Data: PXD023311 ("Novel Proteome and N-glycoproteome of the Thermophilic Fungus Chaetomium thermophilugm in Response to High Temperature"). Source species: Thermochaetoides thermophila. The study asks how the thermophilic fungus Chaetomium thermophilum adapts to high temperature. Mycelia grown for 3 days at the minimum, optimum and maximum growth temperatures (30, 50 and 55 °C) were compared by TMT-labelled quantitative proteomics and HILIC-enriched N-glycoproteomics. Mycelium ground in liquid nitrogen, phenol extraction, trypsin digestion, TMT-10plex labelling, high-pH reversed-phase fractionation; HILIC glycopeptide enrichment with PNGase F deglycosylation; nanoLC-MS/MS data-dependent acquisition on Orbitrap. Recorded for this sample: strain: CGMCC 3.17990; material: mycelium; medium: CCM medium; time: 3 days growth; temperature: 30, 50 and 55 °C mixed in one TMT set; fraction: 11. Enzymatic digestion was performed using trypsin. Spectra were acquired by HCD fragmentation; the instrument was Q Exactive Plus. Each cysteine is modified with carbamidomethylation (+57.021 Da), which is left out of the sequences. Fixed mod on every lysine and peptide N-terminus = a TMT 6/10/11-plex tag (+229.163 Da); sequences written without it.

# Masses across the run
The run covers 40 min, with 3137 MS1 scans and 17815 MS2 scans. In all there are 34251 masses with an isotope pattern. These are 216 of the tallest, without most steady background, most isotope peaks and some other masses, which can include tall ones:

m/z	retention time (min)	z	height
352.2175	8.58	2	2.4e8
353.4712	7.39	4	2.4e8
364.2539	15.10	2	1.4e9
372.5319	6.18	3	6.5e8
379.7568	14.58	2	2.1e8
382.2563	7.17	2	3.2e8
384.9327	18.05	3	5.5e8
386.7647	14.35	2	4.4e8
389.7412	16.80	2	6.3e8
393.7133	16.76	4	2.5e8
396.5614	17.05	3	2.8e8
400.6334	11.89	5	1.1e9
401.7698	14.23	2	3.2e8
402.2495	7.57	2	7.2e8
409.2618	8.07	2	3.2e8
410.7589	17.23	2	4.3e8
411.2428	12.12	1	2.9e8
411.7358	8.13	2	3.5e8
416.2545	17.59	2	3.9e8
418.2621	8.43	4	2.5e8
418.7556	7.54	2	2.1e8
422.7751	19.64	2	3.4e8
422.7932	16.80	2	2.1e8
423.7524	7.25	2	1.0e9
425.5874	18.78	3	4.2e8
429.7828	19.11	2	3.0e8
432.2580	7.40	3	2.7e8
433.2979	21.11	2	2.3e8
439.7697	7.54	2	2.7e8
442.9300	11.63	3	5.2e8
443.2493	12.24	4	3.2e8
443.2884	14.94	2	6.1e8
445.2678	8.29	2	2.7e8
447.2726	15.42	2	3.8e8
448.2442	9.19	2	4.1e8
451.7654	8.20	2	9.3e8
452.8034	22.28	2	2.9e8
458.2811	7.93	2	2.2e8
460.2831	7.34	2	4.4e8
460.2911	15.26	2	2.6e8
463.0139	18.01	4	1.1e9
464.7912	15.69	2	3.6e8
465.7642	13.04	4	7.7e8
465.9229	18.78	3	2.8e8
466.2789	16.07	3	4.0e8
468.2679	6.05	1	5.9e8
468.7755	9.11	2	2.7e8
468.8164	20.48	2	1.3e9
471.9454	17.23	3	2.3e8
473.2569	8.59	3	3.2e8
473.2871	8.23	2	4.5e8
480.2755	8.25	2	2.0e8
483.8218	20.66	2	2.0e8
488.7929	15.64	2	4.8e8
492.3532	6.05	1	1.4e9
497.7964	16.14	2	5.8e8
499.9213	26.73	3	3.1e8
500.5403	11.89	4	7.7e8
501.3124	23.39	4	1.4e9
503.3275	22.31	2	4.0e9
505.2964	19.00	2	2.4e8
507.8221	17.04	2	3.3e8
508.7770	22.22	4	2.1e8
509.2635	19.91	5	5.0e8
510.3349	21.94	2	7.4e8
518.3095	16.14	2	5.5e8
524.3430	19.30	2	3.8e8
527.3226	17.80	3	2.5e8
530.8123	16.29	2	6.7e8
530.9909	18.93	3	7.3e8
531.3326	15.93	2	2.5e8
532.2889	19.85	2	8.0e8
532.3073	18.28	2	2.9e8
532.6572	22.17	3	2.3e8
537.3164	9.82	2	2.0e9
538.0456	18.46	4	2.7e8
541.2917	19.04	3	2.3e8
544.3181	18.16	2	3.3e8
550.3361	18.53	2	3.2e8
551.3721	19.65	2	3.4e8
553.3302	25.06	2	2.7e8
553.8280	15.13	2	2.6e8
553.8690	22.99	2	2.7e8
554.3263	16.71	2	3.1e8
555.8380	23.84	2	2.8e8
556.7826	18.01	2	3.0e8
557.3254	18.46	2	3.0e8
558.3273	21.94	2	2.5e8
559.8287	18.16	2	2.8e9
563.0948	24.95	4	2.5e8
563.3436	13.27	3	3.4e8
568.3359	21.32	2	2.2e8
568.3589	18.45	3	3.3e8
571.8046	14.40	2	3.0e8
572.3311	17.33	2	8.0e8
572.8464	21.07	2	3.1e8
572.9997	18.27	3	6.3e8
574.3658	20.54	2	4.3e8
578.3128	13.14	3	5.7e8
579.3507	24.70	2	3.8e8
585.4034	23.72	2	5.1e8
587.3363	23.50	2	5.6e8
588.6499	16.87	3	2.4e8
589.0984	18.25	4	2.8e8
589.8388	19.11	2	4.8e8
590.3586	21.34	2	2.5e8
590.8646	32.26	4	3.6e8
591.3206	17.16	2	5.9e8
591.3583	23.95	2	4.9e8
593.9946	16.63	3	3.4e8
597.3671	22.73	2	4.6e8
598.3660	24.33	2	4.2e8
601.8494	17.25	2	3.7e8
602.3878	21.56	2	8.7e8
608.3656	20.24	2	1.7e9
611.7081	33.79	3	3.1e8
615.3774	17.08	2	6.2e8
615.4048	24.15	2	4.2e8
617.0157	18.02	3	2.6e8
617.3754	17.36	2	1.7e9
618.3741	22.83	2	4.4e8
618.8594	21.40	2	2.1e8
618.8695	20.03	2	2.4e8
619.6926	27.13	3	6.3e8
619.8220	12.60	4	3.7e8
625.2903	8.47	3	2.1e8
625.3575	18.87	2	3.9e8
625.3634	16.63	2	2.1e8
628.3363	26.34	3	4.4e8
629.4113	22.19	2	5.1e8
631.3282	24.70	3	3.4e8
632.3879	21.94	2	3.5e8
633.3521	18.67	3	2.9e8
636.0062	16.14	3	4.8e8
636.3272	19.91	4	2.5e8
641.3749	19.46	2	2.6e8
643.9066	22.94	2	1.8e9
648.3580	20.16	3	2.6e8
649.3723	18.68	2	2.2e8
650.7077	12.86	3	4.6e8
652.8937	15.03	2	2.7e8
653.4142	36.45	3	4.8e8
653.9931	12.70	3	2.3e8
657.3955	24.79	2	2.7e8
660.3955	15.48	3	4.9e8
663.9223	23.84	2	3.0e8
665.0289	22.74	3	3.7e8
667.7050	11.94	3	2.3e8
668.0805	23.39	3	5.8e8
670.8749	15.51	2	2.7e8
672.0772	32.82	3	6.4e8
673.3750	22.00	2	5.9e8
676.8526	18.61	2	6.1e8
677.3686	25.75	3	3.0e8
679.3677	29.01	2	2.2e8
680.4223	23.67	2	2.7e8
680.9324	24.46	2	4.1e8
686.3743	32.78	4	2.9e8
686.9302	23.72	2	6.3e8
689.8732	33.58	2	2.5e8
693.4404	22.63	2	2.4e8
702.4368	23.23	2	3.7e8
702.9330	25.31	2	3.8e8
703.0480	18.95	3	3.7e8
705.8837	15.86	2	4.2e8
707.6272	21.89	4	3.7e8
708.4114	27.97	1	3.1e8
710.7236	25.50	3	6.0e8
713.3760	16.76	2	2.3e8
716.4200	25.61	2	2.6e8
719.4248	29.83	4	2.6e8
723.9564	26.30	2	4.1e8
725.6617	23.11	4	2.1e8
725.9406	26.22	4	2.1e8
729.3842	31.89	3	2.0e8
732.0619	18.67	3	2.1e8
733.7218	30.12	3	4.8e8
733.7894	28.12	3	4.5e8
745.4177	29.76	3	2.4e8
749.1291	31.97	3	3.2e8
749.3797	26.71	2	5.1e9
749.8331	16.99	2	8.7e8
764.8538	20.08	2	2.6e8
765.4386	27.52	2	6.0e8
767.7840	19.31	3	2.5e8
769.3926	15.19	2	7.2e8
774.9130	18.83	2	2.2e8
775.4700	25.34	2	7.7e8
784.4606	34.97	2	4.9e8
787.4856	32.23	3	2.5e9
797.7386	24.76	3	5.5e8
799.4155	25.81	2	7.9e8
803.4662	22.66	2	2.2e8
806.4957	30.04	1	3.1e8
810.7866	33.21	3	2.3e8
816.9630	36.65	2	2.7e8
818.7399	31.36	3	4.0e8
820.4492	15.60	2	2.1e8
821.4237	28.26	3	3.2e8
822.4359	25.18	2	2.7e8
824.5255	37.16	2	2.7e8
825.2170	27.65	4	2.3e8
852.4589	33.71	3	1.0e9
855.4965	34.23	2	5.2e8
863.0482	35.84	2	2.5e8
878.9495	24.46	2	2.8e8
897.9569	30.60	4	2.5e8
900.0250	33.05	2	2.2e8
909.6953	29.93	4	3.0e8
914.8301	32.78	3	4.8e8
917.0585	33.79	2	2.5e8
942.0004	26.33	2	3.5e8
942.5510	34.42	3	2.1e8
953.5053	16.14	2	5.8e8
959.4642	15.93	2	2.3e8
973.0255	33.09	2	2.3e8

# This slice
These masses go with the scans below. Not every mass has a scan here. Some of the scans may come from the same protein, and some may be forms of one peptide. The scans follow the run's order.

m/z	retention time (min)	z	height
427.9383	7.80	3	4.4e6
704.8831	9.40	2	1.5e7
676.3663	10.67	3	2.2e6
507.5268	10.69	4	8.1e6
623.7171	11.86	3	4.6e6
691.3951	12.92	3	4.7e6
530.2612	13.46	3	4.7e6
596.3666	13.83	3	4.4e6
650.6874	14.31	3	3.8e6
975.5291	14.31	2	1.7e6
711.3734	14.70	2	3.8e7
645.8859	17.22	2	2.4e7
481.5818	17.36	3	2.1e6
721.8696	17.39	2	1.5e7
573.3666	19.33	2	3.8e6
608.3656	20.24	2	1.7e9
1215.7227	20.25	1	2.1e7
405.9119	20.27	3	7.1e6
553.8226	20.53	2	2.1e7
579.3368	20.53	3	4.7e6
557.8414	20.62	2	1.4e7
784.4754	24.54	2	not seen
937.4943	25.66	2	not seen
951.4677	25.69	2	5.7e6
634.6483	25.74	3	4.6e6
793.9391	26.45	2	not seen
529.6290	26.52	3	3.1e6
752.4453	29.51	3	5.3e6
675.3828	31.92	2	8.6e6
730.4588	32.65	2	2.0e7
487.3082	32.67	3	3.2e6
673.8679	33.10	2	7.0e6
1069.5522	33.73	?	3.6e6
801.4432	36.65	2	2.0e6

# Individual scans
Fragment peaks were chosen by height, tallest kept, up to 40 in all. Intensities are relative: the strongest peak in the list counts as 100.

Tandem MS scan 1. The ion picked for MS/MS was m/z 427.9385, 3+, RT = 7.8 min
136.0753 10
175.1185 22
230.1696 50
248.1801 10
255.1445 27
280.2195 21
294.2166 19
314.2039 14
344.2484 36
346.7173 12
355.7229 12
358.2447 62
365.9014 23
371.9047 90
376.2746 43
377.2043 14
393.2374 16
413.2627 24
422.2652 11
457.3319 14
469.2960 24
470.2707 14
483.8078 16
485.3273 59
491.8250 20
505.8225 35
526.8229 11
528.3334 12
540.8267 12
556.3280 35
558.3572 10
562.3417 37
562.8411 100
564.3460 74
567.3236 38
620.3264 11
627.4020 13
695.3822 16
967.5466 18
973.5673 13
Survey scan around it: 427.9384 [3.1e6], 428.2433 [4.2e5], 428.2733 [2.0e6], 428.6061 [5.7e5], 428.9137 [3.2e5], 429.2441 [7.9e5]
Marked peaks:
m/z 358.2447: b2++
m/z 230.1696: whole tag
m/z 567.3236: y5+
m/z 505.8225: b5++
m/z 255.1445: y2-NH3+
m/z 175.1185: y1+
m/z 294.2166: b1++
m/z 695.3822: y6+
m/z 470.2707: y4+
m/z 422.2652: precursor-NH3+++
Leading candidate: KQPPTPR
Probability: 0.99
Other possibilities: none close

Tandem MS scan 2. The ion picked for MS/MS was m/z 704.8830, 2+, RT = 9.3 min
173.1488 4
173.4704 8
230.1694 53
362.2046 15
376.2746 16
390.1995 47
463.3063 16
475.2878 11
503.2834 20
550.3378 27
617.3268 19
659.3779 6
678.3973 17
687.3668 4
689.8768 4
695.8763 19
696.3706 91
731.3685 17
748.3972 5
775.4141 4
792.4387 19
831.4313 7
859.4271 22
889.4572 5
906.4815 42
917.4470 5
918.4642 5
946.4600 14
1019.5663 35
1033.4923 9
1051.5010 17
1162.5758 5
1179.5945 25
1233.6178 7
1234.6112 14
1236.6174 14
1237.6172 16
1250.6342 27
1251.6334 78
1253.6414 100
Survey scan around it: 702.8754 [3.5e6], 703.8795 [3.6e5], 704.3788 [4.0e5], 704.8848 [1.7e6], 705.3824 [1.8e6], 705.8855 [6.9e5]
Marked peaks: none made
Leading candidate: unassigned

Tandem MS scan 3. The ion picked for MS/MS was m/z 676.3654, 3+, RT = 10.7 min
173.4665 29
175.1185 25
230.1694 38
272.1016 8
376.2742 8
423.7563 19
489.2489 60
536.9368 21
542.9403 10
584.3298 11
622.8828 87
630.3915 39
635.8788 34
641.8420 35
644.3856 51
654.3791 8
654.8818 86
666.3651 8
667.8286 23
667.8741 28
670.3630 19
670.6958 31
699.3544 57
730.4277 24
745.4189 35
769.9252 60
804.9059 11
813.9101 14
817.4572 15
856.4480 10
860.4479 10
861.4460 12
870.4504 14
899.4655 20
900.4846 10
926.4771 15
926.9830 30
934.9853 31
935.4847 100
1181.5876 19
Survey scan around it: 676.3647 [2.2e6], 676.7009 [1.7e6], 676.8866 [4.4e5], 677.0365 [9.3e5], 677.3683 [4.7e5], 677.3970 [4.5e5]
Marked peaks:
m/z 769.9252: y11++
m/z 489.2489: b3+
m/z 699.3544: b9++
m/z 630.3915: y5+
m/z 230.1694: whole tag
m/z 745.4189: y6+
m/z 641.8420: b8++
m/z 670.6958: precursor-NH3+++
m/z 926.9830: b13++
m/z 175.1185: y1+
m/z 670.3630: precursor-H2O+++
m/z 1181.5876: y10+
m/z 423.7563: b4++
m/z 870.4504: b12++
m/z 813.9101: b11++
m/z 861.4460: b12-H2O++
m/z 804.9059: b11-H2O++
m/z 584.3298: b7++
m/z 860.4479: y7+
Leading candidate: SGDKPSHDDQTLLR
Probability: 0.99
Other possibilities: none close

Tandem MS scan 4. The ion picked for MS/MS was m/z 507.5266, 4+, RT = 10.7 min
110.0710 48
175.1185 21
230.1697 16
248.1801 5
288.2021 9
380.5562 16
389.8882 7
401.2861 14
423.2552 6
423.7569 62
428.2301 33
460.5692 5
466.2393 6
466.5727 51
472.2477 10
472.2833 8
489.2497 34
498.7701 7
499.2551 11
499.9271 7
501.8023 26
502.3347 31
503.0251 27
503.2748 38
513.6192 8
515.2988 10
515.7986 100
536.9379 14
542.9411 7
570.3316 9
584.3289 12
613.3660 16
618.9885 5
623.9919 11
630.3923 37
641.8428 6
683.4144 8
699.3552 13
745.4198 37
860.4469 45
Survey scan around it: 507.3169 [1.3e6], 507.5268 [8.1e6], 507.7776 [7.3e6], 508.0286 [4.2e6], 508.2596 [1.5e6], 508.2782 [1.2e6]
Same neutral mass as scan 3, at another charge and at about the same time. The peaks in common include that scan's b4++, b7++, b8++, b9++, y1+, y5+, y6+ and y7+.
Marked peaks:
m/z 515.7986: b6++
m/z 423.7569: b4++
m/z 466.5727: b9+++
m/z 110.0710: Imm-H
m/z 860.4469: y7+
m/z 503.2748: precursor-NH3++++
m/z 630.3923: y5+
m/z 745.4198: y6+
m/z 489.2497: b3+
m/z 428.2301: b8+++
m/z 502.3347: y4+
m/z 503.0251: precursor-H2O++++
m/z 175.1185: y1+
m/z 230.1697: whole tag
m/z 613.3660: y5-NH3+
m/z 401.2861: y3+
m/z 699.3552: b9++
m/z 584.3289: b7++
m/z 499.2551: y8++
m/z 288.2021: y2+
m/z 472.2833: b5++
m/z 513.6192: y11+++
m/z 389.8882: b7+++
m/z 542.9411: b11+++
m/z 641.8428: b8++
Leading candidate: SGDKPSHDDQTLLR
Probability: 0.99
Other possibilities: none close

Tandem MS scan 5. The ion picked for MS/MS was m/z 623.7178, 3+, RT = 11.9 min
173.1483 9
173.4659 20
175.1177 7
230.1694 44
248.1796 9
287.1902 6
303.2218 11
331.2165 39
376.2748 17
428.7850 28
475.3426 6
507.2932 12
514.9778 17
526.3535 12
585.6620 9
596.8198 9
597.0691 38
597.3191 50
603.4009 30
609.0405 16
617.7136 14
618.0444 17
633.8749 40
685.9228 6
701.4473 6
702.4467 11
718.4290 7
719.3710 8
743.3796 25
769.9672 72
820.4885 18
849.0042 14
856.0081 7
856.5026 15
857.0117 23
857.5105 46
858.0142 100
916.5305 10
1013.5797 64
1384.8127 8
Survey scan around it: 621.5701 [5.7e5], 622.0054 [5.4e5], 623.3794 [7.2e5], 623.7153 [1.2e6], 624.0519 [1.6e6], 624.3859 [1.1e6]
Marked peaks:
m/z 769.9672: y10++
m/z 1013.5797: y7+
m/z 230.1694: whole tag
m/z 633.8749: b8++
m/z 331.2165: b1+
m/z 603.4009: y3+
m/z 428.7850: b4++
m/z 618.0444: precursor-NH3+++
m/z 376.2748: y1+
m/z 617.7136: precursor-H2O+++
m/z 507.2932: y7++
m/z 526.3535: int(PAK)
m/z 303.2218: a1+
m/z 916.5305: y6+
m/z 718.4290: y4+
m/z 475.3426: y2+
m/z 685.9228: y8++
Leading candidate: TPAKPPTDQVK
Probability: 0.99
Other possibilities: none close

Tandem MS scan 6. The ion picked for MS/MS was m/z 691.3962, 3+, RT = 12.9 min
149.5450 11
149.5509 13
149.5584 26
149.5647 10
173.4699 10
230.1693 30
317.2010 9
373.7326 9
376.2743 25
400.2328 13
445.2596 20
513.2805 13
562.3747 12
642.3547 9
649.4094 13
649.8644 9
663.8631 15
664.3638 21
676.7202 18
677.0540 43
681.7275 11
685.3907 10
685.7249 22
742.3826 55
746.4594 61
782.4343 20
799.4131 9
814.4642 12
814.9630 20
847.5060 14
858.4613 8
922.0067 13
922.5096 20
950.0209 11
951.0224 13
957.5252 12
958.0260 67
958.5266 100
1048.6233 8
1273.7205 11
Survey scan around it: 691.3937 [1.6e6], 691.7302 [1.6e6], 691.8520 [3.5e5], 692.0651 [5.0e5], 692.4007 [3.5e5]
Marked peaks:
m/z 746.4594: y5+
m/z 230.1693: whole tag
m/z 376.2743: y1+
m/z 685.7249: precursor-NH3+++
m/z 664.3638: b10++ iso1
m/z 445.2596: b2+
m/z 814.9630: y13++ iso1
m/z 782.4343: b5-NH3+
m/z 663.8631: b10++
m/z 847.5060: y6+
m/z 513.2805: b7++
m/z 649.4094: y4+
m/z 400.2328: b5++
m/z 814.4642: y13++
m/z 562.3747: y3+
m/z 1273.7205: y10+
m/z 685.3907: precursor-H2O+++
m/z 317.2010: b1+
m/z 799.4131: b13++
m/z 373.7326: y5++
Leading candidate: SQPTRPESITPSSVK
Probability: 0.99
Other possibilities: none close

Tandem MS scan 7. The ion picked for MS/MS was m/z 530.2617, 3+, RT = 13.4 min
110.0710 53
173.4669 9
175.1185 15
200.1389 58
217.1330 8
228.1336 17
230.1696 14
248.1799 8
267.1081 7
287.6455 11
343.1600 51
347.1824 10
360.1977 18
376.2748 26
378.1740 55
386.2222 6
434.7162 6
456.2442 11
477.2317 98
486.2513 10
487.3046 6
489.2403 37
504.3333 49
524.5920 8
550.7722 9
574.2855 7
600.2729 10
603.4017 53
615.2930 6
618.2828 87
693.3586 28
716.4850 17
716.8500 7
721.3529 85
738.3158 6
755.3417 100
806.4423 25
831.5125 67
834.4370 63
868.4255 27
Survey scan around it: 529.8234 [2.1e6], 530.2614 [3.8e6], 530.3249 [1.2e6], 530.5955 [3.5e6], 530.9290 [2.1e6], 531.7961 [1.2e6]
Marked peaks:
m/z 755.3417: y6+
m/z 477.2317: b2+
m/z 618.2828: y5+
m/z 721.3529: b4+
m/z 834.4370: b5+
m/z 378.1740: y6++
m/z 110.0710: Imm-H
m/z 489.2403: y4+
m/z 693.3586: a4+
m/z 868.4255: y7+
m/z 806.4423: a5+
m/z 360.1977: y3+
m/z 175.1185: y1+
m/z 230.1696: whole tag
m/z 486.2513: b6++
m/z 600.2729: y5-H2O+
m/z 550.7722: b7++
m/z 267.1081: int(HE)
m/z 574.2855: b3+
m/z 434.7162: y7++
m/z 738.3158: y6-NH3+
m/z 615.2930: b8++
Leading candidate: SCPFLHEEGQR
Probability: 0.99
Other possibilities: none close

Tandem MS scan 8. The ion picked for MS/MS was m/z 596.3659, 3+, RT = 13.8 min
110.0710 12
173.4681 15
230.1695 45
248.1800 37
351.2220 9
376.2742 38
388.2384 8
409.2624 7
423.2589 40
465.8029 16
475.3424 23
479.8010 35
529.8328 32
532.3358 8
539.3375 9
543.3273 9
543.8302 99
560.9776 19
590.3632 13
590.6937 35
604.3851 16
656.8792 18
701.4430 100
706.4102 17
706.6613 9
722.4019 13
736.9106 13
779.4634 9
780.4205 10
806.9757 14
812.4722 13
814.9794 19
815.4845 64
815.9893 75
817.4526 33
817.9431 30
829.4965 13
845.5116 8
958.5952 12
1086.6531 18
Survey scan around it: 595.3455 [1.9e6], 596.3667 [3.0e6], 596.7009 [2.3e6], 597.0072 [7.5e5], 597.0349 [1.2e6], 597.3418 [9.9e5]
Marked peaks:
m/z 701.4430: y4+
m/z 543.8302: b5++
m/z 230.1695: whole tag
m/z 423.2589: b3++
m/z 376.2742: y1+
m/z 590.6937: precursor-NH3+++
m/z 479.8010: b4++
m/z 475.3424: y2+
m/z 656.8792: b7++
m/z 1086.6531: b5+
m/z 706.4102: b8++
m/z 604.3851: y3+
m/z 590.3632: precursor-H2O+++
m/z 829.4965: y5+
m/z 812.4722: y5-NH3+
m/z 958.5952: b4+
m/z 351.2220: y4++
m/z 845.5116: b3+
Leading candidate: EKEIQPEVK
Probability: 0.99
Other possibilities: none close

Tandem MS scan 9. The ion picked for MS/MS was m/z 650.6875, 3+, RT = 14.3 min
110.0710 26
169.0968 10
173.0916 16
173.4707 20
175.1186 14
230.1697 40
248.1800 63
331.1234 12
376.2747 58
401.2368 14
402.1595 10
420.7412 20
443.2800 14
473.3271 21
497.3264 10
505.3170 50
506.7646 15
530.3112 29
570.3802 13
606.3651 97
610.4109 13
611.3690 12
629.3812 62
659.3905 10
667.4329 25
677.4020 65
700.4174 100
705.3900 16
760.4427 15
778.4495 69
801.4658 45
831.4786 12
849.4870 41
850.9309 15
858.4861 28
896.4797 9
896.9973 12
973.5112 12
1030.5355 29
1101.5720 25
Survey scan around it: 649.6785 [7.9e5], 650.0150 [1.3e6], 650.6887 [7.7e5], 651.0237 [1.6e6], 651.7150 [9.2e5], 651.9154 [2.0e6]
Marked peaks:
m/z 700.4174: b5+
m/z 606.3651: y3+
m/z 778.4495: y5+
m/z 677.4020: y4+
m/z 629.3812: b4+
m/z 376.2747: y1+
m/z 505.3170: y2+
m/z 801.4658: b6+
m/z 849.4870: y6+
m/z 230.1697: whole tag
m/z 1030.5355: b9+
m/z 530.3112: b3+
m/z 858.4861: b7+
m/z 1101.5720: b10+
m/z 173.0916: int(AT)
m/z 760.4427: y5-H2O+
m/z 443.2800: b2+
m/z 331.1234: int(TGN[Deamidated]G)
m/z 973.5112: b8+
m/z 831.4786: y6-H2O+
m/z 611.3690: b4-H2O+
m/z 659.3905: y4-H2O+
Leading candidate: NVSVATGN[Deamidated]GAATATEK
Probability: 0.99
Other possibilities: none close

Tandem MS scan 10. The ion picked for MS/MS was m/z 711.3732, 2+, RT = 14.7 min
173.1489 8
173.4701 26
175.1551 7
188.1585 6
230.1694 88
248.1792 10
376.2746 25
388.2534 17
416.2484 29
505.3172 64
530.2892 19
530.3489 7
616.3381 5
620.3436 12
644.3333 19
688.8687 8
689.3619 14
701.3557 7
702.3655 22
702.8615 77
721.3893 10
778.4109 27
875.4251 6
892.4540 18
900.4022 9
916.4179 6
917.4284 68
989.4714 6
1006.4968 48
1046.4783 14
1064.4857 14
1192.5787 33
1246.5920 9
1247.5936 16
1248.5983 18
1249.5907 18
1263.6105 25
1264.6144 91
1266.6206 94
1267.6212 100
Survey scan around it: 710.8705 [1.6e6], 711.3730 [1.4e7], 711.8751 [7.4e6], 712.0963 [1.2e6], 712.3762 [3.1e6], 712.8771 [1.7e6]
Marked peaks:
m/z 230.1694: whole tag
m/z 702.8615: precursor-NH3++
m/z 917.4284: b6+
m/z 505.3172: y2+
m/z 1006.4968: y7+
m/z 416.2484: b1+
m/z 778.4109: y5+
m/z 376.2746: y1+
m/z 702.3655: precursor-H2O++
m/z 530.2892: b2+
m/z 644.3333: b3+
m/z 892.4540: y6+
m/z 388.2534: a1+
m/z 1046.4783: b7+
m/z 620.3436: y3+
m/z 721.3893: y4+
m/z 900.4022: b6-NH3+
m/z 701.3557: b4+
m/z 875.4251: y6-NH3+
m/z 989.4714: y7-NH3+
m/z 616.3381: a3+
Leading candidate: WNNGTDEK
Probability: 0.99
Other possibilities: none close

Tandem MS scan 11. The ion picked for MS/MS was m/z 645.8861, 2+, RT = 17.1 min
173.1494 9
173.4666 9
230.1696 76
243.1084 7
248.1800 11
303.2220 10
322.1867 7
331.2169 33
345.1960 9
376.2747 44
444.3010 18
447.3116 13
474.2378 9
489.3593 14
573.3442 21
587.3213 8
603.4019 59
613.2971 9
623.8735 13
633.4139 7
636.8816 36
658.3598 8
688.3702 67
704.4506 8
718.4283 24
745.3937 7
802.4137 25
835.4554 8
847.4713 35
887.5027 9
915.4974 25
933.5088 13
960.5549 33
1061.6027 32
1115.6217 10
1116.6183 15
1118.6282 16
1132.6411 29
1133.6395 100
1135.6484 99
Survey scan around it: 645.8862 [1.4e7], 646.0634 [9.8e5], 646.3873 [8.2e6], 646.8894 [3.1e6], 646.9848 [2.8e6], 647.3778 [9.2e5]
Marked peaks:
m/z 230.1696: whole tag
m/z 376.2747: y1+
m/z 636.8816: precursor-H2O++
m/z 915.4974: b7+
m/z 447.3116: y2+
m/z 474.2378: b2+
m/z 345.1960: b1+
m/z 887.5027: a7+
m/z 704.4506: y5+
m/z 658.3598: b4+
m/z 587.3213: b3+
m/z 745.3937: b5+
m/z 633.4139: y4+
Leading candidate: DELASVAK
Probability: 0.95
Other possibilities: none close
Apparently also in the isolation window: TIEDNLK/2 at m/z 645.89, with b2+ 444.3010, y2+ 489.3593, b3+ 573.3442, y3+ 603.4019, b4+ 688.3702, y4+ 718.4283, b5+ 802.4137, y5+ 847.4713, y6+ 960.5549

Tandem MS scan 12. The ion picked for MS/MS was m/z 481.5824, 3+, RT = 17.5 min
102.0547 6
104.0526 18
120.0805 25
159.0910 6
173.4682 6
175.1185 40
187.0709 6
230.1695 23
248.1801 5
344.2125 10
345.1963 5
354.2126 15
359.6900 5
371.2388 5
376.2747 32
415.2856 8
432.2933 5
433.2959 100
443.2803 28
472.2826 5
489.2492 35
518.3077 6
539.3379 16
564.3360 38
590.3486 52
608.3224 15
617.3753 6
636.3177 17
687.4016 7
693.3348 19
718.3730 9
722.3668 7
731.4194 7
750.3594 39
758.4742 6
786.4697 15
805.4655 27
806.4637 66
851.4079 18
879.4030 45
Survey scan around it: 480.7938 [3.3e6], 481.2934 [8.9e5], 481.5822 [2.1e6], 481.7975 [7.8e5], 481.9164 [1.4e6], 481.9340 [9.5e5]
Marked peaks:
m/z 433.2959: y2+
m/z 879.4030: b7+
m/z 750.3594: b6+
m/z 564.3360: y3+
m/z 489.2492: b3+
m/z 376.2747: y1+
m/z 120.0805: Imm-F
m/z 230.1695: whole tag
m/z 693.3348: b5+
m/z 851.4079: a7+
m/z 104.0526: Imm-M
m/z 636.3177: b4+
m/z 608.3224: a4+
m/z 415.2856: y2-H2O+
m/z 722.3668: a6+
m/z 187.0709: int(GE)
m/z 102.0547: Imm-E
m/z 345.1963: b1+
Leading candidate: DSGFGGEMGK
Probability: 0.99
Other possibilities: none close

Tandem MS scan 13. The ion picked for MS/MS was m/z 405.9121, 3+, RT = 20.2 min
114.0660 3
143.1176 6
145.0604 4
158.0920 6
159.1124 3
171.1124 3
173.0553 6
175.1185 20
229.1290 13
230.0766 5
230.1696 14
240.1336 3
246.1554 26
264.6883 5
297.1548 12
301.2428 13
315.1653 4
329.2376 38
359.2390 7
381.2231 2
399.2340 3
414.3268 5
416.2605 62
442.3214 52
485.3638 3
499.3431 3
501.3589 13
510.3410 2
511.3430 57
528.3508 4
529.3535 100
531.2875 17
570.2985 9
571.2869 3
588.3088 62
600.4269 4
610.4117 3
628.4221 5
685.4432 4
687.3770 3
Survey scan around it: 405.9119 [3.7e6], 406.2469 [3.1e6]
Marked peaks:
m/z 529.3535: b3+
m/z 416.2605: y4+
m/z 588.3088: y6+
m/z 511.3430: b3-H2O+
m/z 442.3214: b2+
m/z 329.2376: b1+
m/z 246.1554: y2+
m/z 175.1185: y1+
m/z 531.2875: y5+
m/z 230.1696: whole tag
m/z 301.2428: a1+
m/z 229.1290: y2-NH3+
m/z 501.3589: a3+
m/z 570.2985: y6-H2O+
m/z 359.2390: y3+
m/z 158.0920: y1-NH3+
m/z 143.1176: int(GI-CO)
m/z 173.0553: int(GD)
m/z 414.3268: a2+
m/z 230.0766: int(GDG)
m/z 628.4221: b4+
m/z 685.4432: b5+
m/z 145.0604: int(GD-CO)
m/z 600.4269: a4+
m/z 571.2869: y6-NH3+
m/z 687.3770: y7+
m/z 610.4117: b4-H2O+
m/z 171.1124: int(GI)
m/z 399.2340: y4-NH3+
Leading candidate: VLSVGDGIAR
Probability: 0.99
Other possibilities: none close

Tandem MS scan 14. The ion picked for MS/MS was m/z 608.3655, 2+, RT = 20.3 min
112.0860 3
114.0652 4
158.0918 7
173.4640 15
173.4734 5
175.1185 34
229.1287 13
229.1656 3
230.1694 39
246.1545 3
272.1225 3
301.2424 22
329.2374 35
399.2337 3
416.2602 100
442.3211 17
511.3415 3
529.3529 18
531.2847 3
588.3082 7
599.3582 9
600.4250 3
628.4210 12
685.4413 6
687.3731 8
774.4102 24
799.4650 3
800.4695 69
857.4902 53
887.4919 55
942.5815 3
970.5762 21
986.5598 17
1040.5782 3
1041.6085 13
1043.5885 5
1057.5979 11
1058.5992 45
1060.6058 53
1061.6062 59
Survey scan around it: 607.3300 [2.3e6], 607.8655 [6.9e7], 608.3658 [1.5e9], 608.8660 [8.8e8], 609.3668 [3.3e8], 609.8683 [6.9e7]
The same neutral mass as scan 13, in a different charge state and at about the same time. The peaks in common include that scan's b4+, b5+, y1+, y2+, y4+, y5+, y6+ and y7+.
Marked peaks:
m/z 416.2602: y4+
m/z 800.4695: b6+
m/z 887.4919: y9+
m/z 857.4902: b7+
m/z 230.1694: whole tag
m/z 329.2374: b1+
m/z 175.1185: y1+
m/z 774.4102: y8+
m/z 301.2424: a1+
m/z 970.5762: b8+
m/z 529.3529: b3+
m/z 442.3211: b2+
m/z 1041.6085: b9+
m/z 229.1287: y2-NH3+
m/z 628.4210: b4+
m/z 599.3582: precursor-H2O++
m/z 687.3731: y7+
m/z 588.3082: y6+
m/z 158.0918: y1-NH3+
m/z 685.4413: b5+
m/z 942.5815: a8+
m/z 511.3415: b3-H2O+
m/z 246.1545: y2+
m/z 600.4250: a4+
m/z 399.2337: y4-NH3+
m/z 531.2847: y5+
m/z 112.0860: Imm-R-NH3
m/z 272.1225: int(VGD)
Leading candidate: VLSVGDGIAR
Probability: 0.99
Other possibilities: none close

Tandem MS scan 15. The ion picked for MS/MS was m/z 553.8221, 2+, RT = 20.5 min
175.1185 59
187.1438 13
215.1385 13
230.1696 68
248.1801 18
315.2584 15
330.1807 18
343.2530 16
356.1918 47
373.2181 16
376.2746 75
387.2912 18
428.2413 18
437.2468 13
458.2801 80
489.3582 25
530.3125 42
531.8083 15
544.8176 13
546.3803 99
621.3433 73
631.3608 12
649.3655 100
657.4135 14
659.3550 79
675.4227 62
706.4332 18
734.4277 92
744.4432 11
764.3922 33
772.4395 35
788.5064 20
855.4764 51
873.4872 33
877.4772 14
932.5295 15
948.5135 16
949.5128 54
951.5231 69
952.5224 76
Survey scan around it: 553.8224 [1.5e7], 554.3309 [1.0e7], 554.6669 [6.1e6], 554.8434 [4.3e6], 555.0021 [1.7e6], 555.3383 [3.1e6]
Marked peaks:
m/z 649.3655: y5+
m/z 734.4277: b4+
m/z 458.2801: b2+
m/z 621.3433: b3+
m/z 230.1696: whole tag
m/z 175.1185: y1+
m/z 356.1918: y3-NH3+
m/z 764.3922: y6+
m/z 706.4332: a4+
m/z 373.2181: y3+
m/z 343.2530: b1+
m/z 315.2584: a1+
m/z 932.5295: b6+
m/z 544.8176: precursor-H2O++
m/z 631.3608: y5-H2O+
Leading candidate: IDYLPTR
Probability: 0.98
Other possibilities: none close

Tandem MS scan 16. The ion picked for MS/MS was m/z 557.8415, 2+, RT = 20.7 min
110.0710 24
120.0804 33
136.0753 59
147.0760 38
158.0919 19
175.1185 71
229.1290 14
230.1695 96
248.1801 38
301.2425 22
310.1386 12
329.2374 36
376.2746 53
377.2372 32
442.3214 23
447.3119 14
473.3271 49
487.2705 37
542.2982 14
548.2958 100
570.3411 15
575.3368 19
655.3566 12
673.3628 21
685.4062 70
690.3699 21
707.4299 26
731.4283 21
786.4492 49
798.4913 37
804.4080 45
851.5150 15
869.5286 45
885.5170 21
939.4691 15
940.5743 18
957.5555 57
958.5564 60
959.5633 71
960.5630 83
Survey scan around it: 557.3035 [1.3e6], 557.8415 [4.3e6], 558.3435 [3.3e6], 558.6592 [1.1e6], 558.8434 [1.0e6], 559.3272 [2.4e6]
Marked peaks:
m/z 230.1695: whole tag
m/z 175.1185: y1+
m/z 685.4062: b4+
m/z 786.4492: y7+
m/z 869.5286: b6+
m/z 798.4913: b5+
m/z 329.2374: b1+
m/z 442.3214: b2+
m/z 301.2425: a1+
m/z 673.3628: y6+
m/z 158.0919: y1-NH3+
m/z 940.5743: b7+
m/z 851.5150: b6-H2O+
m/z 229.1290: y2-NH3+
m/z 655.3566: y6-H2O+
Leading candidate: VLDQLAAR
Probability: 0.99
Other possibilities: none close

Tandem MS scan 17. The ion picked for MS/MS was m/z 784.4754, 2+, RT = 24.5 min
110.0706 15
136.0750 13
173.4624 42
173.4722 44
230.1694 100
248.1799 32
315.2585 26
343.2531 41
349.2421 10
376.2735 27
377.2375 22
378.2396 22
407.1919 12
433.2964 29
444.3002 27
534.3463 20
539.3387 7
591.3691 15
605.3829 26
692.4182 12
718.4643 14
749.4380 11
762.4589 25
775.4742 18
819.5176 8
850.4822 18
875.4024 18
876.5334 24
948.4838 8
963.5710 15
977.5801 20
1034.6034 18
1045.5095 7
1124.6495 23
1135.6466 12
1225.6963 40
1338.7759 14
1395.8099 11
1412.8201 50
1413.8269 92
Marked peaks:
m/z 230.1694: whole tag
m/z 343.2531: b1+
m/z 1225.6963: y10+
m/z 433.2964: y2+
m/z 444.3002: b2+
m/z 376.2735: y1+
m/z 605.3829: y4+
m/z 315.2585: a1+
m/z 876.5334: y7+
m/z 1124.6495: y9+
m/z 534.3463: y3+
m/z 977.5801: y8+
m/z 1034.6034: b8+
m/z 850.4822: b6+
m/z 775.4742: precursor-H2O++
m/z 591.3691: b3+
m/z 963.5710: b7+
m/z 718.4643: y5+
m/z 1135.6466: b9+
m/z 692.4182: b4+
m/z 407.1919: int(TFTG)
m/z 749.4380: b5+
m/z 819.5176: y6+
Leading candidate: ITFTGTIATGK
Probability: 0.99
Other possibilities: none close

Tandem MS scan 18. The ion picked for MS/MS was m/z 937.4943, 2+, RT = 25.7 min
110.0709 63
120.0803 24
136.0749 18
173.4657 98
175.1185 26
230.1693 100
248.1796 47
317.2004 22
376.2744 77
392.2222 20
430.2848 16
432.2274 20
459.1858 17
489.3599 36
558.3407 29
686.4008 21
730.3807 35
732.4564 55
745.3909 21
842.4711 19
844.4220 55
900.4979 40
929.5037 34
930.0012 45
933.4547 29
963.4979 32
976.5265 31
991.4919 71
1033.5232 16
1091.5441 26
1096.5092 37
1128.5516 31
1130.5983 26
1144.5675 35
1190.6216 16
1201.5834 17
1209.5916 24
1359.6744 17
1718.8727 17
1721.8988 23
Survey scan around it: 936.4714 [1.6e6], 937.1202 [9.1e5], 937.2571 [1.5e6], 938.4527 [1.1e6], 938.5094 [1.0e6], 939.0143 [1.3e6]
Marked peaks:
m/z 230.1693: whole tag
m/z 933.4547: b7+
m/z 175.1185: y1+
m/z 317.2004: b1+
m/z 745.3909: b5+
m/z 432.2274: b2+
m/z 842.4711: y8+
Leading candidate: SDVVDGMVPVAEVATR
Probability: 0.90
Other possibilities: none close

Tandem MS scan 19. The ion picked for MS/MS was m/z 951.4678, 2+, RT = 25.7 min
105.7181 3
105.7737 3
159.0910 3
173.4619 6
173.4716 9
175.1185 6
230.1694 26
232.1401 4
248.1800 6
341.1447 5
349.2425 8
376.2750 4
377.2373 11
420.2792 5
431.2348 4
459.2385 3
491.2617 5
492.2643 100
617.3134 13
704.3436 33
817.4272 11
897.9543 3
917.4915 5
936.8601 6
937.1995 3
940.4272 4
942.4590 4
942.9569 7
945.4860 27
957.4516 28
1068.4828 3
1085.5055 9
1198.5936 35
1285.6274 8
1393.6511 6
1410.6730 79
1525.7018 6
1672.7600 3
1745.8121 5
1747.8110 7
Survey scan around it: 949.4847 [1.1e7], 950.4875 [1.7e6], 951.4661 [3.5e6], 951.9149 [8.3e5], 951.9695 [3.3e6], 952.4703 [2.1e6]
Marked peaks:
m/z 492.2643: b2+
m/z 1410.6730: y12+
m/z 1198.5936: y10+
m/z 704.3436: b4+
m/z 957.4516: y8+
m/z 945.4860: b6+
m/z 230.1694: whole tag
m/z 617.3134: y5+
m/z 377.2373: b1+
m/z 817.4272: b5+
m/z 1085.5055: y9+
m/z 349.2425: a1+
m/z 1285.6274: b9+
m/z 942.9569: precursor-NH3++
m/z 175.1185: y1+
m/z 1525.7018: y13+
m/z 1393.6511: y12-NH3+
m/z 341.1447: int(PNE)
m/z 917.4915: a6+
m/z 940.4272: y8-NH3+
m/z 942.4590: precursor-H2O++
m/z 232.1401: y2+
m/z 431.2348: y4+
m/z 159.0910: Imm-W
m/z 1068.4828: y9-NH3+
Leading candidate: FDPDIQPNEWAQGR
Probability: 0.99
Other possibilities: none close

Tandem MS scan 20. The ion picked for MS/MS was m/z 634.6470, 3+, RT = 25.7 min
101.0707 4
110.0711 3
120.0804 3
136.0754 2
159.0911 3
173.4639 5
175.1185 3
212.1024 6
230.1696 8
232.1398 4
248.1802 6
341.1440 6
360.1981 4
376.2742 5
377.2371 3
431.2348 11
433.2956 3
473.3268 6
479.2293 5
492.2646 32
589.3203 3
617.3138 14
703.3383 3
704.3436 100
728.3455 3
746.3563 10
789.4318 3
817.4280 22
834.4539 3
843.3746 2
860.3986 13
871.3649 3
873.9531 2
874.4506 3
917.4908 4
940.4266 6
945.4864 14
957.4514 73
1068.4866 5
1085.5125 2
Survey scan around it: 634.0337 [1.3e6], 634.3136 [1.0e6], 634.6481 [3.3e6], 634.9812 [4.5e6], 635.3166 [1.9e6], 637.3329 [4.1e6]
The same neutral mass as scan 19, at another charge and at about the same time. Shared peaks include scan 19's b5+, b6+, y1+, y2+, y4+, y5+, y8+ and y9+.
Marked peaks:
m/z 704.3436: b4+
m/z 957.4514: y8+
m/z 492.2646: b2+
m/z 817.4280: b5+
m/z 617.3138: y5+
m/z 945.4864: b6+
m/z 860.3986: y7+
m/z 431.2348: y4+
m/z 746.3563: y6+
m/z 230.1696: whole tag
m/z 212.1024: int(PN)
m/z 940.4266: y8-NH3+
m/z 341.1440: int(PNE)
m/z 479.2293: y8++
m/z 1068.4866: y9-NH3+
m/z 917.4908: a6+
m/z 232.1398: y2+
m/z 101.0707: Imm-Q
m/z 360.1981: y3+
m/z 175.1185: y1+
m/z 159.0911: Imm-W
m/z 789.4318: a5+
m/z 120.0804: Imm-F
m/z 377.2371: b1+
m/z 728.3455: y6-H2O+
m/z 589.3203: b3+
m/z 843.3746: y7-NH3+
m/z 1085.5125: y9+
Leading candidate: FDPDIQPNEWAQGR
Probability: 0.99
Other possibilities: none close

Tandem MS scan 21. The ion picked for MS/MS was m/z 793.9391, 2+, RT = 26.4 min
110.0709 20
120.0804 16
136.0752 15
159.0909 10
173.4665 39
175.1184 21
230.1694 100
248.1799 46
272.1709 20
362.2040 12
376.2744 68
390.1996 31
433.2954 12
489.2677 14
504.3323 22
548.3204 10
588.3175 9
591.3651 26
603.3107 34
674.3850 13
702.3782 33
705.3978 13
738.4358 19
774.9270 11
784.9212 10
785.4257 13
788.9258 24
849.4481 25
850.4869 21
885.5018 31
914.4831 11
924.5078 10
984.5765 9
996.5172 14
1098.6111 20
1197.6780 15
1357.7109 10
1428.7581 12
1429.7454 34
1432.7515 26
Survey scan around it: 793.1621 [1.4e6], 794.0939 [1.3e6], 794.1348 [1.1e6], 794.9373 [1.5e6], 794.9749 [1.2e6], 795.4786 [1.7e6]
Marked peaks:
m/z 230.1694: whole tag
m/z 376.2744: y1+
m/z 603.3107: b3+
m/z 702.3782: b4+
m/z 885.5018: y5+
m/z 390.1996: b1+
m/z 591.3651: y3+
m/z 849.4481: b5+
m/z 504.3323: y2+
m/z 1098.6111: y7+
m/z 738.4358: y4+
m/z 120.0804: Imm-F
m/z 1197.6780: y8+
m/z 996.5172: b6+
m/z 489.2677: b2+
m/z 674.3850: a4+
m/z 785.4257: precursor-NH3++
m/z 362.2040: a1+
m/z 984.5765: y6+
Leading candidate: CVNVFFSQK
Probability: 0.99
Other possibilities: none close

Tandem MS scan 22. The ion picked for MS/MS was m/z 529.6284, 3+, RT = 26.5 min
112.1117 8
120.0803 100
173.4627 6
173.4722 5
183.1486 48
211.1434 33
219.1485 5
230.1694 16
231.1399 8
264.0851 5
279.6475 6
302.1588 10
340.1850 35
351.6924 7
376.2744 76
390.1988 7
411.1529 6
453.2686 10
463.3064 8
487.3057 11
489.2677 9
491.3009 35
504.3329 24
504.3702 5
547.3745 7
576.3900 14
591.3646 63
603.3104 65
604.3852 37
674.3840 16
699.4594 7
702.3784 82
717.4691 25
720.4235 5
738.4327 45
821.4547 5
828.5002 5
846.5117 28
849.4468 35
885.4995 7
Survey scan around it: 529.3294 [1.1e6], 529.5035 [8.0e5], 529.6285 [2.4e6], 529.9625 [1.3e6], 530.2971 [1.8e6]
Same neutral mass as scan 21, in a different charge state and at about the same time. Recurring here: scan 21's b3+, b4+, b5+, y1+, y2+, y3+, y4+ and y5+.
Marked peaks:
m/z 120.0803: Imm-F
m/z 702.3784: b4+
m/z 376.2744: y1+
m/z 603.3104: b3+
m/z 591.3646: y3+
m/z 738.4327: y4+
m/z 849.4468: b5+
m/z 504.3329: y2+
m/z 674.3840: a4+
m/z 230.1694: whole tag
m/z 487.3057: y2-NH3+
m/z 489.2677: b2+
m/z 885.4995: y5+
m/z 390.1988: b1+
m/z 720.4235: y4-H2O+
m/z 821.4547: a5+
Leading candidate: CVNVFFSQK
Probability: 0.99
Other possibilities: none close

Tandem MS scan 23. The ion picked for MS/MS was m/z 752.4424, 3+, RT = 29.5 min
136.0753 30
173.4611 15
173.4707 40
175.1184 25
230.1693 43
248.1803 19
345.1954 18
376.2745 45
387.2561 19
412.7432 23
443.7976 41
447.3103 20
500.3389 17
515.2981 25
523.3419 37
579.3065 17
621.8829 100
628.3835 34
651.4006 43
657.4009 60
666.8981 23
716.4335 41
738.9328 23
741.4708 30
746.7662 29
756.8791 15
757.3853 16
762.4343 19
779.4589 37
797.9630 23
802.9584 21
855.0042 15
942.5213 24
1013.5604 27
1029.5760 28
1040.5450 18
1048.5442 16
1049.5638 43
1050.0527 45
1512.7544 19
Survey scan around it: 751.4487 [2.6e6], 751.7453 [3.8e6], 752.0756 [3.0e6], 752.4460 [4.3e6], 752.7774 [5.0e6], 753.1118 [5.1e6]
Marked peaks:
m/z 621.8829: b6++
m/z 657.4009: b7++
m/z 376.2745: y1+
m/z 651.4006: y3+
m/z 230.1693: whole tag
m/z 443.7976: b3++
m/z 523.3419: y2+
m/z 779.4589: y4+
m/z 136.0753: Imm-Y
m/z 746.7662: precursor-NH3+++
m/z 1013.5604: y6+
m/z 942.5213: y5+
m/z 738.9328: b8++
m/z 802.9584: b9++
m/z 387.2561: b2++
m/z 762.4343: y4-NH3+
m/z 500.3389: b4++
Leading candidate: KWIIQDAYQQFK
Probability: 0.99
Other possibilities: none close

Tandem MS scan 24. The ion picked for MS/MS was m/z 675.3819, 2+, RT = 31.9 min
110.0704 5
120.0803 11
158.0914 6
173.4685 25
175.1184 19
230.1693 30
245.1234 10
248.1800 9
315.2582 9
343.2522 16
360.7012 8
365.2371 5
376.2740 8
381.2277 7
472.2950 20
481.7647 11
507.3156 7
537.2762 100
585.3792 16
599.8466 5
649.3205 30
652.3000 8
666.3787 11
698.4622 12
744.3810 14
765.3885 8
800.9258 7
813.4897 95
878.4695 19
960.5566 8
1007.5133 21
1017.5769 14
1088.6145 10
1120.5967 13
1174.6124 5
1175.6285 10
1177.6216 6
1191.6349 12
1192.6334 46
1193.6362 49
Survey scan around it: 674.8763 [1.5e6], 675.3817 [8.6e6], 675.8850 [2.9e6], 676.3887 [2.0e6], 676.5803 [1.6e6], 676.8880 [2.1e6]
Marked peaks:
m/z 537.2762: y5+
m/z 813.4897: b5+
m/z 230.1693: whole tag
m/z 1007.5133: y9+
m/z 472.2950: b2+
m/z 175.1184: y1+
m/z 878.4695: y8+
m/z 343.2522: b1+
m/z 585.3792: b3+
m/z 1017.5769: b7+
m/z 698.4622: b4+
m/z 666.3787: precursor-H2O++
m/z 120.0803: Imm-F
m/z 245.1234: y2-NH3+
m/z 1088.6145: b8+
m/z 315.2582: a1+
m/z 765.3885: y7+
m/z 652.3000: y6+
m/z 960.5566: b6+
m/z 158.0914: y1-NH3+
Leading candidate: LELLDFGASR
Probability: 0.99
Other possibilities: none close

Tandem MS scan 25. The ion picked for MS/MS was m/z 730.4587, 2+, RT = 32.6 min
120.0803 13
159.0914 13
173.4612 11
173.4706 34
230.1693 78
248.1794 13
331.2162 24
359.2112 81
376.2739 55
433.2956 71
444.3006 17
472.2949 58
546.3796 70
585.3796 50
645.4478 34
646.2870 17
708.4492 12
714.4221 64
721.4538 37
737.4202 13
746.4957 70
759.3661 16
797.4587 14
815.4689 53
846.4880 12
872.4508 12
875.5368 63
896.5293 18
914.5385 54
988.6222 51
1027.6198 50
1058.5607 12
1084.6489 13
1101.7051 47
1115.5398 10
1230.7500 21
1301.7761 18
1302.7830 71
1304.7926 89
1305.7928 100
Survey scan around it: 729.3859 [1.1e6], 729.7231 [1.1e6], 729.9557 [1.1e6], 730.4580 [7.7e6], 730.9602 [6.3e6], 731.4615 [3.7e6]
Marked peaks:
m/z 359.2112: b1+
m/z 230.1693: whole tag
m/z 433.2956: y2+
m/z 746.4957: y5+
m/z 546.3796: y3+
m/z 714.4221: b4+
m/z 875.5368: y6+
m/z 472.2949: b2+
m/z 376.2739: y1+
m/z 914.5385: b6+
m/z 815.4689: b5+
m/z 988.6222: y7+
m/z 1027.6198: b7+
m/z 585.3796: b3+
m/z 1101.7051: y8+
m/z 721.4538: precursor-H2O++
m/z 645.4478: y4+
m/z 331.2162: a1+
m/z 896.5293: b6-H2O+
m/z 444.3006: a2+
m/z 797.4587: b5-H2O+
m/z 1084.6489: b8+
Leading candidate: ELLETVLGK
Probability: 0.99
Other possibilities: none close

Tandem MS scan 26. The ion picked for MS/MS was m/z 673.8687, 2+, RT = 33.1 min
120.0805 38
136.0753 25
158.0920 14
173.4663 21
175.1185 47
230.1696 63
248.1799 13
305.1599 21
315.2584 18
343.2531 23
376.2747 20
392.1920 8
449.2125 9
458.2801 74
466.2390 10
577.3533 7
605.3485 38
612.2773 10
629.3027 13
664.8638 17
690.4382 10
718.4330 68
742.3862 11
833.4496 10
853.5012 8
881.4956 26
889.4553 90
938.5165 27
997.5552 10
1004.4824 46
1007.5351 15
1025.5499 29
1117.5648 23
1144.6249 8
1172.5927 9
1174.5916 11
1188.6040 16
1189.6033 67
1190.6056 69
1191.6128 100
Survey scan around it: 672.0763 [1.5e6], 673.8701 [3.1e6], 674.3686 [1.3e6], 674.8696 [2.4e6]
Marked peaks:
m/z 889.4553: y7+
m/z 458.2801: b2+
m/z 718.4330: b4+
m/z 230.1696: whole tag
m/z 175.1185: y1+
m/z 1004.4824: y8+
m/z 120.0805: Imm-F
m/z 605.3485: b3+
m/z 1025.5499: b7+
m/z 938.5165: b6+
m/z 881.4956: b5+
m/z 136.0753: Imm-Y
m/z 343.2531: b1+
m/z 305.1599: y2-NH3+
m/z 315.2584: a1+
m/z 664.8638: precursor-H2O++
m/z 1007.5351: b7-H2O+
m/z 158.0920: y1-NH3+
m/z 629.3027: y5+
m/z 742.3862: y6+
m/z 690.4382: a4+
m/z 466.2390: y4+
m/z 997.5552: a7+
m/z 612.2773: y5-NH3+
m/z 449.2125: y4-NH3+
m/z 853.5012: a5+
m/z 392.1920: y3-NH3+
m/z 577.3533: a3+
Leading candidate: LDFLYGSFR
Probability: 0.99
Other possibilities: none close

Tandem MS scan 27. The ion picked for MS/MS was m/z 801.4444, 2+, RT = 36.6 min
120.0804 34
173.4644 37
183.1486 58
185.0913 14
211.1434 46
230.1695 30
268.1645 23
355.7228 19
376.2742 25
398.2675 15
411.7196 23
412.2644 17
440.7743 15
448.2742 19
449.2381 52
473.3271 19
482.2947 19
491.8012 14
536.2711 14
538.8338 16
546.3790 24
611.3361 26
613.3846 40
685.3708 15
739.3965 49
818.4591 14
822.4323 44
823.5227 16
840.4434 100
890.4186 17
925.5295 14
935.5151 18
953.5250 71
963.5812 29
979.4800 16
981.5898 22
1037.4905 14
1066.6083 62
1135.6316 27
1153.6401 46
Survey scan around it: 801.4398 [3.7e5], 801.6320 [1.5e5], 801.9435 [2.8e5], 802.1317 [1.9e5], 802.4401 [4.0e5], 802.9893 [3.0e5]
Marked peaks:
m/z 840.4434: b5+
m/z 953.5250: b6+
m/z 1066.6083: b7+
m/z 183.1486: int(PL-CO)
m/z 449.2381: y4+
m/z 739.3965: b4+
m/z 211.1434: int(PL)
m/z 1153.6401: b8+
m/z 822.4323: b5-H2O+
m/z 120.0804: Imm-F
m/z 230.1695: whole tag
m/z 1135.6316: b8-H2O+
m/z 611.3361: b3+
m/z 268.1645: int(PLG)
m/z 448.2742: b2+
m/z 935.5151: b6-H2O+
m/z 185.0913: int(SP)
m/z 536.2711: y5+
m/z 925.5295: a6+
Leading candidate: AFYQTILSPLGY
Probability: 0.99
Other possibilities: none close

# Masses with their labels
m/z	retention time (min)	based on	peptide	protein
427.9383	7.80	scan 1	KQPPTPR	LIM-domain binding protein-domain-containing protein (G0RY08)
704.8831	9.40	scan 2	unlabelled	-
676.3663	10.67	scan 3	SGDKPSHDDQTLLR	CRAL-TRIO domain-containing protein (G0S7Y8)
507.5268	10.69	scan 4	SGDKPSHDDQTLLR	CRAL-TRIO domain-containing protein (G0S7Y8)
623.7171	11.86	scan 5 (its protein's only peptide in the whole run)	TPAKPPTDQVK	Uncharacterized protein (G0SAN6) (rests on one peptide)
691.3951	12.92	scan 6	SQPTRPESITPSSVK	ABC1 atypical kinase-like domain-containing protein (G0SGV4)
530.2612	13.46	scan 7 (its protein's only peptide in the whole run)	SCPFLHEEGQR	Nab2-like CCCH zinc finger domain-containing protein (G0SCL7) (rests on one peptide)
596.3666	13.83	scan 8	EKEIQPEVK	ABC1 atypical kinase-like domain-containing protein (G0SGV4)
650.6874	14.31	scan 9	NVSVATGN[Deamidated]GAATATEK	CRAL-TRIO domain-containing protein (G0S7Y8)
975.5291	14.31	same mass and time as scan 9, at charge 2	NVSVATGN[Deamidated]GAATATEK	CRAL-TRIO domain-containing protein (G0S7Y8)
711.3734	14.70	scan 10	WNNGTDEK	ATP synthase subunit alpha (G0SHR7)
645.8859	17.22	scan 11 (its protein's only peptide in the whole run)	DELASVAK	Uncharacterized protein (G0S5X4) (rests on one peptide)
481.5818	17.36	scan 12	DSGFGGEMGK	aldehyde dehydrogenase (NAD(+)) (G0RZ29)
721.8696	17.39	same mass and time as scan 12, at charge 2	DSGFGGEMGK	aldehyde dehydrogenase (NAD(+)) (G0RZ29)
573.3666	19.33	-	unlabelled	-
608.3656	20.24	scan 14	VLSVGDGIAR	ATP synthase subunit alpha (G0SHR7)
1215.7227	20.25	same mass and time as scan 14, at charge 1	VLSVGDGIAR	ATP synthase subunit alpha (G0SHR7)
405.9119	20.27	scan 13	VLSVGDGIAR	ATP synthase subunit alpha (G0SHR7)
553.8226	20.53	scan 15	IDYLPTR	GH16 domain-containing protein (G0S4P0)
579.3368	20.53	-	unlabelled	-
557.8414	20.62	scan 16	VLDQLAAR	MGM1
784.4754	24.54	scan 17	ITFTGTIATGK	aldehyde dehydrogenase (NAD(+)) (G0RZ29)
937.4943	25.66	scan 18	SDVVDGMVPVAEVATR	GH16 domain-containing protein (G0S4P0)
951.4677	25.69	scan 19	FDPDIQPNEWAQGR	MGM1
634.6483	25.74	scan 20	FDPDIQPNEWAQGR	MGM1
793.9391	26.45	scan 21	CVNVFFSQK	LIM-domain binding protein-domain-containing protein (G0RY08)
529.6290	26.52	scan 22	CVNVFFSQK	LIM-domain binding protein-domain-containing protein (G0RY08)
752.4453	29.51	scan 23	KWIIQDAYQQFK	CRAL-TRIO domain-containing protein (G0S7Y8)
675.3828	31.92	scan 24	LELLDFGASR	ABC1 atypical kinase-like domain-containing protein (G0SGV4)
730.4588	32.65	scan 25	ELLETVLGK	MGM1
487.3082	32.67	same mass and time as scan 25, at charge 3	ELLETVLGK	MGM1
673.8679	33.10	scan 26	LDFLYGSFR	GH16 domain-containing protein (G0S4P0)
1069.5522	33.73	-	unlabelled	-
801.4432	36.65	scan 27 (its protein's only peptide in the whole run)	AFYQTILSPLGY	VOC domain-containing protein (G0SAF2) (rests on one peptide)

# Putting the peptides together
- Scans 1, 21 and 22: 2 peptides of LIM-domain binding protein-domain-containing protein (CTHT_0004980, G0RY08, Chaetomium thermophilum). These scans cover residues 495-503 and 854-860 of its 871 residues.
- Scans 3, 4, 9 and 23: 3 peptides of CRAL-TRIO domain-containing protein (CTHT_0037480, G0S7Y8, Chaetomium thermophilum). These scans cover residues 50-63, 69-80 and 374-389 of its 429 residues.
- Scans 6, 8 and 24: 3 peptides of ABC1 atypical kinase-like domain-containing protein (CTHT_0067700, G0SGV4, Chaetomium thermophilum). These scans cover residues 122-136, 341-349 and 683-692 of its 827 residues.
- Scans 10, 13 and 14: 2 peptides of ATP synthase subunit alpha (CTHT_0073120, G0SHR7, Chaetomium thermophilum). These scans cover residues 72-81 and 230-237 of its 552 residues.
- Scans 12 and 17: 2 peptides of aldehyde dehydrogenase (NAD(+)) (CTHT_0001500, G0RZ29, Chaetomium thermophilum). These scans cover residues 216-226 and 449-458 of its 474 residues.
- Scans 15, 18 and 26: 3 peptides of GH16 domain-containing protein (CTHT_0023010, G0S4P0, Chaetomium thermophilum). These scans cover residues 177-192, 194-202 and 287-293 of its 442 residues.
- Scans 16, 19, 20 and 25: 3 peptides of Dynamin-like GTPase MGM1, mitochondrial (MGM1, G0SGC7, Chaetomium thermophilum). These scans cover residues 589-596, 707-720 and 892-900 of its 939 residues.